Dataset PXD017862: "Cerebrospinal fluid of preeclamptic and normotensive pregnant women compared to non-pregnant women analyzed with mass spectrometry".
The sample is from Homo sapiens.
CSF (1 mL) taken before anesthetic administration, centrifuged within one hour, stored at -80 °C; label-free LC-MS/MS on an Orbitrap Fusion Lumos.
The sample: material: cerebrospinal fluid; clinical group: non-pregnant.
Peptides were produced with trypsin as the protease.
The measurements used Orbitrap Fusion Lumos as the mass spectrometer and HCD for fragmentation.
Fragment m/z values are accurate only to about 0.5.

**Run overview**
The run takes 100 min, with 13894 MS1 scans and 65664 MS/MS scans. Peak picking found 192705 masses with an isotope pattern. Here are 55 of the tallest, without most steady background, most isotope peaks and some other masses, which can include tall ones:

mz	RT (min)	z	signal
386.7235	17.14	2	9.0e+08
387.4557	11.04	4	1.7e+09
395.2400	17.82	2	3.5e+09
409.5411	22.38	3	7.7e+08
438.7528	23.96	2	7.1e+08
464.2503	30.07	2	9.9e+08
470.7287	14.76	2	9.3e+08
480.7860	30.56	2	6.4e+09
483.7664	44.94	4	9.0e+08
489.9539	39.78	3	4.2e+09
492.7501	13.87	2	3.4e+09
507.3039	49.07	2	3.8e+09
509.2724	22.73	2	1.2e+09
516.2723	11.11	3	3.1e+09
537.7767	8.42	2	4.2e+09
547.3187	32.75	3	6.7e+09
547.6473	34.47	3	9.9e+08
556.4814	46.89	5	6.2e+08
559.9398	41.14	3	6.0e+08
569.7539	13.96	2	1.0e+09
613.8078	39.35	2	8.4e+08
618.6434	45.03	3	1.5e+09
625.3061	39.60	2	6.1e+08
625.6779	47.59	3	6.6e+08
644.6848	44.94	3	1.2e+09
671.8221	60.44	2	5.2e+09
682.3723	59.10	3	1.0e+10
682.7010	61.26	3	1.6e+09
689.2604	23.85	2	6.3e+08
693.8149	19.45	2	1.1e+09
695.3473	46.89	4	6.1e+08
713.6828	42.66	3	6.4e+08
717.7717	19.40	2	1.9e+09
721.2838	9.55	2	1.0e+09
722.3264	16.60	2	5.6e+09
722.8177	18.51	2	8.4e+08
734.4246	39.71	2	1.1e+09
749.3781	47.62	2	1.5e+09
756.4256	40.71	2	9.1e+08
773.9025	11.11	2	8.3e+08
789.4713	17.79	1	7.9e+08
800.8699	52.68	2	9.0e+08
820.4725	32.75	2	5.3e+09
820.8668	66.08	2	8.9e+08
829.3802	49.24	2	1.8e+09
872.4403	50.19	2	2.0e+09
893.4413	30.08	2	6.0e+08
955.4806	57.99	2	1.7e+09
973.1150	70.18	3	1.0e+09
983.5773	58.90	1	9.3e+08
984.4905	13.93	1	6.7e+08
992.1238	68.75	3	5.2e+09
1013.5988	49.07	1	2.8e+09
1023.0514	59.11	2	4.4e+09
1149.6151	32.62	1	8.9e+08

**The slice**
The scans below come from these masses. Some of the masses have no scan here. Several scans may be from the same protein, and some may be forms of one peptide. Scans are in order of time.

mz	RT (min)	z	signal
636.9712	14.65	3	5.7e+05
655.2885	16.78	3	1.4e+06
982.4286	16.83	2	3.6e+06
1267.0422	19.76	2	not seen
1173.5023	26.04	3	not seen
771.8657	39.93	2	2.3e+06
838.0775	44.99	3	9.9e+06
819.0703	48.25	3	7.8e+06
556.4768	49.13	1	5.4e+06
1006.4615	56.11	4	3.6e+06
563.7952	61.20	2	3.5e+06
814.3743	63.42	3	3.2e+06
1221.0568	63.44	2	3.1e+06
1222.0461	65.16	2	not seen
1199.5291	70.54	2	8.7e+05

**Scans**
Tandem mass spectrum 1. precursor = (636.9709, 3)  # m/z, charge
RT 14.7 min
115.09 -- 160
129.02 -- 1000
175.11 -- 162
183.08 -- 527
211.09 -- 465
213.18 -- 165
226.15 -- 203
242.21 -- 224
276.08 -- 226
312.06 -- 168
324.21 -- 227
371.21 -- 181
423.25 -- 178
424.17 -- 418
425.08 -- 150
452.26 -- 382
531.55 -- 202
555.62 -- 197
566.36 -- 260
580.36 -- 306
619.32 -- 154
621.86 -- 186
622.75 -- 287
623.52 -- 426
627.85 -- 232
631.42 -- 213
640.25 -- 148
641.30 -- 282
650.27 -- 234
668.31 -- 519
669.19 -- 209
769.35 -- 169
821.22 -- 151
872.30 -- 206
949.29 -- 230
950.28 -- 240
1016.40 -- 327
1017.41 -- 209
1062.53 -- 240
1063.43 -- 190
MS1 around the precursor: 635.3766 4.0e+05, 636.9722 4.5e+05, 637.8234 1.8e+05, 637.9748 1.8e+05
Best hit: EDARPVPQGSCQSELHR
Match confidence: 99%
Protein: Insulin-like growth factor-binding protein 4 (IGFBP4, P22692)
Interpreted peaks: {"b6": 668.31, "y9": 1016.40, "y5": 641.30, "b9": 950.28, "b6-H2O": 650.27, "y9 isotope": 1017.41, "b6 isotope": 669.19, "y7": 872.30, "y15+++": 555.62, "y6": 769.35, "y2": 312.06, "y3++": 213.18, "y1": 175.11, "a6": 640.25}

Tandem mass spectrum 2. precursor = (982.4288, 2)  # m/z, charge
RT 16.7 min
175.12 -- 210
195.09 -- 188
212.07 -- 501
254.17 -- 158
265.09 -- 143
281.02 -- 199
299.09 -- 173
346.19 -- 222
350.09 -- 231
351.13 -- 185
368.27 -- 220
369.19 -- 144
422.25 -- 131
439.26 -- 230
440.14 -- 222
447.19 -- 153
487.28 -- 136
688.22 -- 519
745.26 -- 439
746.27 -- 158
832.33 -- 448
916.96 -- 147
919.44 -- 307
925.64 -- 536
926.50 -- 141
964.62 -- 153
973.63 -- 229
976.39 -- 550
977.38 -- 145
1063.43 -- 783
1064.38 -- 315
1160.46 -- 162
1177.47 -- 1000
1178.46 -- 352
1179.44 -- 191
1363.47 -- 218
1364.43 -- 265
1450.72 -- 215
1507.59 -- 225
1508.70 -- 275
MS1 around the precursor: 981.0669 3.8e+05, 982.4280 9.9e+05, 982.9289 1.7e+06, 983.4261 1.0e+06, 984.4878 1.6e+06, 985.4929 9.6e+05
Best hit: NPSSAGSWNSGSSGPGSTGNR
Match confidence: 99%
Protein: Fibrinogen alpha chain (FGA, P02671)
Interpreted peaks: {"y13": 1177.47, "y12": 1063.43, "y11": 976.39, "y20++": 925.64, "y7": 688.22, "b2": 212.07, "y9": 832.33, "y8": 745.26, "y13 isotope": 1178.46, "y12 isotope": 1064.38, "y10": 919.44, "b5-H2O": 439.26, "p-H2O++": 973.63, "y16": 1507.59, "y3": 346.19, "y14": 1363.47, "y15": 1450.72, "y1": 175.12, "b3-H2O": 281.02, "b2-NH3": 195.09, "b3": 299.09, "y13-NH3": 1160.46, "y8 isotope": 746.27, "y4": 447.19, "y11 isotope": 977.38}

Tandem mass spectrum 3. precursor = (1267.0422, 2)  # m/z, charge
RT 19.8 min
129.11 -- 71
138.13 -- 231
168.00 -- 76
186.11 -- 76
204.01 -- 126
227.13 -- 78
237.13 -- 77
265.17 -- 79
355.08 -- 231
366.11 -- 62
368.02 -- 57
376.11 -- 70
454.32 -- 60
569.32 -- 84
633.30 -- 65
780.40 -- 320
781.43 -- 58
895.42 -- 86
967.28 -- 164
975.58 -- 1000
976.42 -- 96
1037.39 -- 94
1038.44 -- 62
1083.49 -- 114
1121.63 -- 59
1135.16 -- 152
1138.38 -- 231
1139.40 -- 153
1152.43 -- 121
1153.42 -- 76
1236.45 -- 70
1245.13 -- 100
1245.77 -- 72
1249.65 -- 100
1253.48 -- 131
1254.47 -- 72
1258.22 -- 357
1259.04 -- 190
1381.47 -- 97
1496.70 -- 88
Best hit: TYCSEPEKVDKDNEDFQESNR
Match confidence: 99%
Protein: Ceruloplasmin (CP, P00450)
Interpreted peaks: {"y16++": 975.58, "p-H2O++": 1258.22, "y6": 780.40, "y9": 1138.38, "y9 isotope": 1139.40, "y19++": 1135.16, "y10": 1253.48, "b10": 1152.43, "y18++": 1083.49, "y11": 1381.47, "b9": 1037.39, "y12": 1496.70, "y7": 895.42, "b2": 265.17, "a2": 237.13, "b10 isotope": 1153.42, "y10 isotope": 1254.47, "y10-NH3": 1236.45, "y3": 376.11, "y5": 633.30, "b9 isotope": 1038.44, "y6 isotope": 781.43, "b3": 368.02}

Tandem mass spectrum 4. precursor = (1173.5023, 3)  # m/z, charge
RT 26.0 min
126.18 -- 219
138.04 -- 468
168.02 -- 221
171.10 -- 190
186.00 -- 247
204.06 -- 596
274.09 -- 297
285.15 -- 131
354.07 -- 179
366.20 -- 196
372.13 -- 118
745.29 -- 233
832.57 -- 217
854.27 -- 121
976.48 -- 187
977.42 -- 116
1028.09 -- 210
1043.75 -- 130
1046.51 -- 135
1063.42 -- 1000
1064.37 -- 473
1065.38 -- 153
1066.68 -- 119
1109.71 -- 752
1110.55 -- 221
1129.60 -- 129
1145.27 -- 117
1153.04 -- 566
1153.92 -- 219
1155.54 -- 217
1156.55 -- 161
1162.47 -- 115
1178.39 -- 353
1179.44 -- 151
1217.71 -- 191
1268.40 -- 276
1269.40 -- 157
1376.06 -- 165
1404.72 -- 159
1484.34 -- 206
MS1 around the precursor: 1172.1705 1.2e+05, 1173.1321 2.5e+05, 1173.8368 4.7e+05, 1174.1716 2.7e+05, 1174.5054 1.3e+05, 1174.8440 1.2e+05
Against scan 2, this peptide measures about 1554.64 Da heavier. Recurring here: that scan's y8, y9, y11 and y12.
Best hit: GGSTSYGTGSETESPRNPSSAGSWN[Deamidated]SGSSGPGSTGNR
Match confidence: 80%
Lower-ranked matches: GGSTSYGTGSETESPRN[Deamidated]PSSAGSWNSGSSGPGSTGNR (prob. 5%)
Too few site-determining ions to place the modification firmly.
Protein: Fibrinogen alpha chain (FGA, P02671)
Interpreted peaks for the leading candidate: {"y12": 1063.42, "y23++": 1109.71, "y24++": 1153.04, "y12 isotope": 1064.37, "y13": 1178.39, "y26++": 1268.40, "y8": 745.29, "y9": 832.57, "y25++": 1217.71, "y11": 976.48, "y28++": 1376.06, "y29++": 1404.72, "y13 isotope": 1179.44, "y12-NH3": 1046.51, "b4-H2O": 285.15, "y32+++": 1043.75, "b5-H2O": 372.13, "y11 isotope": 977.42, "b24-NH3++ or b24-H2O++": 1162.47}

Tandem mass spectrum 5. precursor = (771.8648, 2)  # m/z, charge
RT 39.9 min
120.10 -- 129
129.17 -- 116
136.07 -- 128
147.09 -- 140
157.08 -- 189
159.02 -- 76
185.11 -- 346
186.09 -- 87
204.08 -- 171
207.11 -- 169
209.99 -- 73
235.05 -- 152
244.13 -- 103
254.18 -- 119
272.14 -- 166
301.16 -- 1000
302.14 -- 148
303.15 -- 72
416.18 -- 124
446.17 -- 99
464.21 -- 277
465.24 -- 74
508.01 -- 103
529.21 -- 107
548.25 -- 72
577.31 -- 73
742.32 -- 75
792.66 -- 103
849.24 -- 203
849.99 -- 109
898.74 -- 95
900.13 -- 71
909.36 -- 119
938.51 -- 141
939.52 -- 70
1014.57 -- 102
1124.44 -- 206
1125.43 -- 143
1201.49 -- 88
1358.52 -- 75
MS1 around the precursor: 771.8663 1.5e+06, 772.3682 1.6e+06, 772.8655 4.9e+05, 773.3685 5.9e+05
Best hit: IASFSQNCDIYPGK
Match confidence: 99%
Protein: Kininogen-1 (KNG1, P01042)
Interpreted peaks: {"y3": 301.16, "b2": 185.11, "y4": 464.21, "y10": 1124.44, "a2": 157.08, "y2": 204.08, "b3": 272.14, "y10 isotope": 1125.43, "y1": 147.09, "Imm-F": 120.10, "Imm-Y": 136.07, "b3-H2O": 254.18, "y8": 909.36, "a3": 244.13, "y4-H2O": 446.17, "y12": 1358.52, "y4 isotope": 465.24, "y5": 577.31}

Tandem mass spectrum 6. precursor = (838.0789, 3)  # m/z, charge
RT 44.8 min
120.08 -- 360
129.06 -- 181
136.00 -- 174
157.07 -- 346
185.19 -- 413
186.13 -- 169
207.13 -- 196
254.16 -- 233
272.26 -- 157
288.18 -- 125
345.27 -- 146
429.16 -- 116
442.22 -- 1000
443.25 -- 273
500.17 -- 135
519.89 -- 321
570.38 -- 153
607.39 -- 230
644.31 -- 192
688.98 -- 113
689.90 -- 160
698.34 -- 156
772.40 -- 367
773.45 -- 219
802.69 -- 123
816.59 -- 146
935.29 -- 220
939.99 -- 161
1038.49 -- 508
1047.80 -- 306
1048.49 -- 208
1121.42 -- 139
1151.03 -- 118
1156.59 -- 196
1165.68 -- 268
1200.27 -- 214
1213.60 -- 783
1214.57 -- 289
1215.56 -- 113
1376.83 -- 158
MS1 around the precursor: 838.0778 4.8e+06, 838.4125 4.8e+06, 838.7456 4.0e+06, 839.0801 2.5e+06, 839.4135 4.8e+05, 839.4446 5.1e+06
Best hit: IASFSQNC[Carbamidomethyl]DIYPGKDFVQPPTK
Match confidence: 99%
Protein: Kininogen-1 (KNG1, P01042)
Interpreted peaks: {"y4": 442.22, "y11": 1213.60, "y18-H2O++": 1038.49, "b2": 185.19, "Imm-F": 120.08, "a2": 157.07, "y18++": 1047.80, "y11 isotope": 1214.57, "y4 isotope": 443.25, "b3-H2O": 254.16, "y11++": 607.39, "y21++": 1200.27, "y1-H2O": 129.06, "Imm-Y": 136.00, "y16++": 939.99, "b12-H2O++": 689.90, "y12": 1376.83, "b3": 272.26, "y5": 570.38, "y7": 816.59, "y3": 345.27, "y19++": 1121.42, "y14++": 802.69, "y12++": 688.98}

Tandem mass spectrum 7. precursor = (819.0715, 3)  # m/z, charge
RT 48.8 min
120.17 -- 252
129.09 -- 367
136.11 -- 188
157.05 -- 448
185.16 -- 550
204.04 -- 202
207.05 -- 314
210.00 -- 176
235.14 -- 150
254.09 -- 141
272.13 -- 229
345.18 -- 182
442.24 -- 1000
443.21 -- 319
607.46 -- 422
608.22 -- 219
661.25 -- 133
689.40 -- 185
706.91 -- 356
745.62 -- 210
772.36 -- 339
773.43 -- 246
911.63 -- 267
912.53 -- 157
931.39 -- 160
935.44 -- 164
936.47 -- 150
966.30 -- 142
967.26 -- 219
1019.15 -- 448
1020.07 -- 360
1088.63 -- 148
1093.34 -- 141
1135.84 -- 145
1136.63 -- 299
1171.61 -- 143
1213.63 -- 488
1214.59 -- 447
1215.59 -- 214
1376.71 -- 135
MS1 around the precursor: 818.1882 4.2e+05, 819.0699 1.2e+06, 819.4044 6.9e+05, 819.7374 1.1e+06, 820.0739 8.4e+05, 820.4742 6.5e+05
Against scan 6, this peptide measures about 57.02 Da lighter. Recurring here: that scan's b2, b3, y3, y4, y11, y11++ and y12. Shifted by that mass, divided by the ion's charge: scan 6's y16++ to 911.63, y18++ to 1019.15, y21++ to 1171.61.
Best hit: IASFSQNCDIYPGKDFVQPPTK
Match confidence: 99%
Protein: Kininogen-1 (KNG1, P01042)
Interpreted peaks: {"y4": 442.24, "b2": 185.16, "y11": 1213.63, "y18++": 1019.15, "a2": 157.05, "y11 isotope": 1214.59, "y11++": 607.46, "y1-H2O": 129.09, "y4 isotope": 443.21, "y16++": 911.63, "Imm-F": 120.17, "b3": 272.13, "y13++": 745.62, "Imm-Y": 136.11, "y3": 345.18, "y8": 931.39, "y20++": 1135.84, "y21++": 1171.61, "b9": 966.30, "b3-H2O": 254.09, "y12": 1376.71, "b12-H2O++": 661.25}

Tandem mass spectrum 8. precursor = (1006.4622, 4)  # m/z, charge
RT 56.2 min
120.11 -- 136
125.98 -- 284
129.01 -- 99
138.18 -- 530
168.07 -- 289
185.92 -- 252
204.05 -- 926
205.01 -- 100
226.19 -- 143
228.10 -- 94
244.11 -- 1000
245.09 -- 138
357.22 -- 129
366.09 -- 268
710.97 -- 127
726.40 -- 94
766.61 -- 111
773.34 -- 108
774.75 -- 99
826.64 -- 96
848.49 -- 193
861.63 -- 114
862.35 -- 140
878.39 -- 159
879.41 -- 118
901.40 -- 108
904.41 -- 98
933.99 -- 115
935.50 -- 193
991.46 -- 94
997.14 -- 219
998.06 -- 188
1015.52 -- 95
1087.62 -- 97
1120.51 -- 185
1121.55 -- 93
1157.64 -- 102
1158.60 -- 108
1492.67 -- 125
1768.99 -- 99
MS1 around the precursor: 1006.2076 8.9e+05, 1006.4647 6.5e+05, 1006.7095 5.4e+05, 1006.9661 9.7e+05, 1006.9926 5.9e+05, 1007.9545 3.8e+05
Best hit: no peptide assigned

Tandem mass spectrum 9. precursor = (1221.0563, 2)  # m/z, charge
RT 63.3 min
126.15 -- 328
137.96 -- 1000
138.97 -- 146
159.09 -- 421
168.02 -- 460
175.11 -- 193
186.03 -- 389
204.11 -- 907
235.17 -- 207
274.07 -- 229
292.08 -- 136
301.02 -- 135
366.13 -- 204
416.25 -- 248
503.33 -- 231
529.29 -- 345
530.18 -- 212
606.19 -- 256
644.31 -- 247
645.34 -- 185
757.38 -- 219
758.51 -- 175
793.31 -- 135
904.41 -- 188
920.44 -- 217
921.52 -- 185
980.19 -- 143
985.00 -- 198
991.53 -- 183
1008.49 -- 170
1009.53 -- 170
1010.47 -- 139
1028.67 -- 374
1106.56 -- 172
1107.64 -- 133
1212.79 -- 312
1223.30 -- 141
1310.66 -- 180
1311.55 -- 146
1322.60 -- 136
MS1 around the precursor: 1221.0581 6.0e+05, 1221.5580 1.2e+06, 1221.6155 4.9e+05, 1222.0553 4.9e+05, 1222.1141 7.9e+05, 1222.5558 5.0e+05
Best hit: SLWNGDTGEC[Carbamidomethyl]TDNAYIDIQLR
Match confidence: 90%
Protein: Kininogen-1 (KNG1, P01042)
Interpreted peaks: {"Imm-W": 159.09, "y4": 529.29, "y3": 416.25, "y5": 644.31, "y6": 757.38, "y7": 920.44, "y1": 175.11, "y8": 991.53}

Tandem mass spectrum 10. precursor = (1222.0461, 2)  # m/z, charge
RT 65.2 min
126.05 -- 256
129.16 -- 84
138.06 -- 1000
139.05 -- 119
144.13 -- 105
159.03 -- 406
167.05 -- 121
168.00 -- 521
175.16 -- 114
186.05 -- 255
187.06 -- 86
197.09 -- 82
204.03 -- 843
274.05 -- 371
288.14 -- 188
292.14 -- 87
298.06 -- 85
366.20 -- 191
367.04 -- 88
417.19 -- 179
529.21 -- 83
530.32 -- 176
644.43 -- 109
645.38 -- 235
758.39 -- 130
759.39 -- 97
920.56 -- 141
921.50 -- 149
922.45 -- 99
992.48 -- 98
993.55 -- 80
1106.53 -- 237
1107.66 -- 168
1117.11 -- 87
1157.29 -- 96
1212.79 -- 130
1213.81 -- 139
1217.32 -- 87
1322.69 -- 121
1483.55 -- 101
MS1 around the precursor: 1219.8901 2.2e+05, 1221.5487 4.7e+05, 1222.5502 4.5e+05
Best hit: SLWNGDTGEC[Carbamidomethyl]TDNAYIDIQ[Deamidated]LR isolated at M+1
Match confidence: 70%
Lower-ranked matches: SLWN[Deamidated]GDTGEC[Carbamidomethyl]TDNAYIDIQ[Deamidated]LR (prob. 20%)
Protein: Kininogen-1 (KNG1, P01042)
Interpreted peaks for the leading candidate: {"Imm-W": 159.03, "y9": 1106.53, "y5": 645.38, "y2": 288.14, "y3": 417.19, "y4": 530.32, "y9 isotope": 1107.66, "y7": 921.50, "p-H2O++": 1212.79, "y6": 758.39, "y11": 1322.69, "y1": 175.16, "y7 isotope": 922.45, "y8": 992.48}

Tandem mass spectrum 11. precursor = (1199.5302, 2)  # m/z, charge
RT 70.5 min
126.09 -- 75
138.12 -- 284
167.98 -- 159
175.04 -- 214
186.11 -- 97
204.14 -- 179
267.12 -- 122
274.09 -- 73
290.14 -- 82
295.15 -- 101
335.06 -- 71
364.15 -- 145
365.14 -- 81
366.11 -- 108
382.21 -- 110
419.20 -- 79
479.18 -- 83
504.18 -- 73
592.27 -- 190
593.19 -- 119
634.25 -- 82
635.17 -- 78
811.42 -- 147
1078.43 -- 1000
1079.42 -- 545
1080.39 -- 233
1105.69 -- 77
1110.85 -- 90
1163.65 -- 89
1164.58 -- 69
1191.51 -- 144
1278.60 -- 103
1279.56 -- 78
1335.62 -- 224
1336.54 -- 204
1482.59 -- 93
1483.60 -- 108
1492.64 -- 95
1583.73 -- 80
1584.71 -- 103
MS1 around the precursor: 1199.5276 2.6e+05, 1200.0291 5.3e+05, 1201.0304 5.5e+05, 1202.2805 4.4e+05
Best hit: MYSVNGYTFGSLPGLSMCAEDR
Match confidence: 99%
Protein: Ceruloplasmin (CP, P00450)
Interpreted peaks: {"y10": 1078.43, "y10 isotope": 1079.42, "y13": 1335.62, "y1": 175.04, "y13 isotope": 1336.54, "y7": 811.42, "b3-H2O": 364.15, "y11": 1191.51, "a2": 267.12, "y5": 593.19, "b3": 382.21, "y14 isotope": 1483.60, "y12": 1278.60, "b2": 295.15, "y14": 1482.59, "y2": 290.14, "b6-H2O": 634.25, "y15": 1583.73, "y3": 419.20, "y12 isotope": 1279.56}

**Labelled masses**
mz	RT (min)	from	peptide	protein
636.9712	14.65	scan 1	EDARPVPQGSCQSELHR	IGFBP4
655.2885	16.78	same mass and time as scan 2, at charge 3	NPSSAGSWNSGSSGPGSTGNR	FGA
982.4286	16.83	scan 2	NPSSAGSWNSGSSGPGSTGNR	FGA
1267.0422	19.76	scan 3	TYCSEPEKVDKDNEDFQESNR	CP
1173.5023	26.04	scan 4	GGSTSYGTGSETESPRNPSSAGSWN[Deamidated]SGSSGPGSTGNR (site uncertain)	FGA
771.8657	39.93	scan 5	IASFSQNCDIYPGK	KNG1
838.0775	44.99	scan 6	IASFSQNC[Carbamidomethyl]DIYPGKDFVQPPTK	KNG1
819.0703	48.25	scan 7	IASFSQNCDIYPGKDFVQPPTK	KNG1
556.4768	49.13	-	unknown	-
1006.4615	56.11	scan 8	unknown	-
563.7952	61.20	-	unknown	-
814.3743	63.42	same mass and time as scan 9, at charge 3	SLWNGDTGEC[Carbamidomethyl]TDNAYIDIQLR	KNG1
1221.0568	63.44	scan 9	SLWNGDTGEC[Carbamidomethyl]TDNAYIDIQLR	KNG1
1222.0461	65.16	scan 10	SLWNGDTGEC[Carbamidomethyl]TDNAYIDIQ[Deamidated]LR isolated at M+1 (modification uncertain)	KNG1
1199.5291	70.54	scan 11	MYSVNGYTFGSLPGLSMCAEDR	CP

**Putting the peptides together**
- Scans 2 and 4: 2 peptides of Fibrinogen alpha chain (FGA, P02671). These scans cover residues 272-308 of its 866 residues.
- Scans 3 and 11: 2 peptides of Ceruloplasmin (CP, P00450). These scans cover residues 238-280 of its 1065 residues.
- Scans 5, 6, 7, 9 and 10: 3 peptides of Kininogen-1 (KNG1, P01042). These scans cover residues 220-262 of its 644 residues.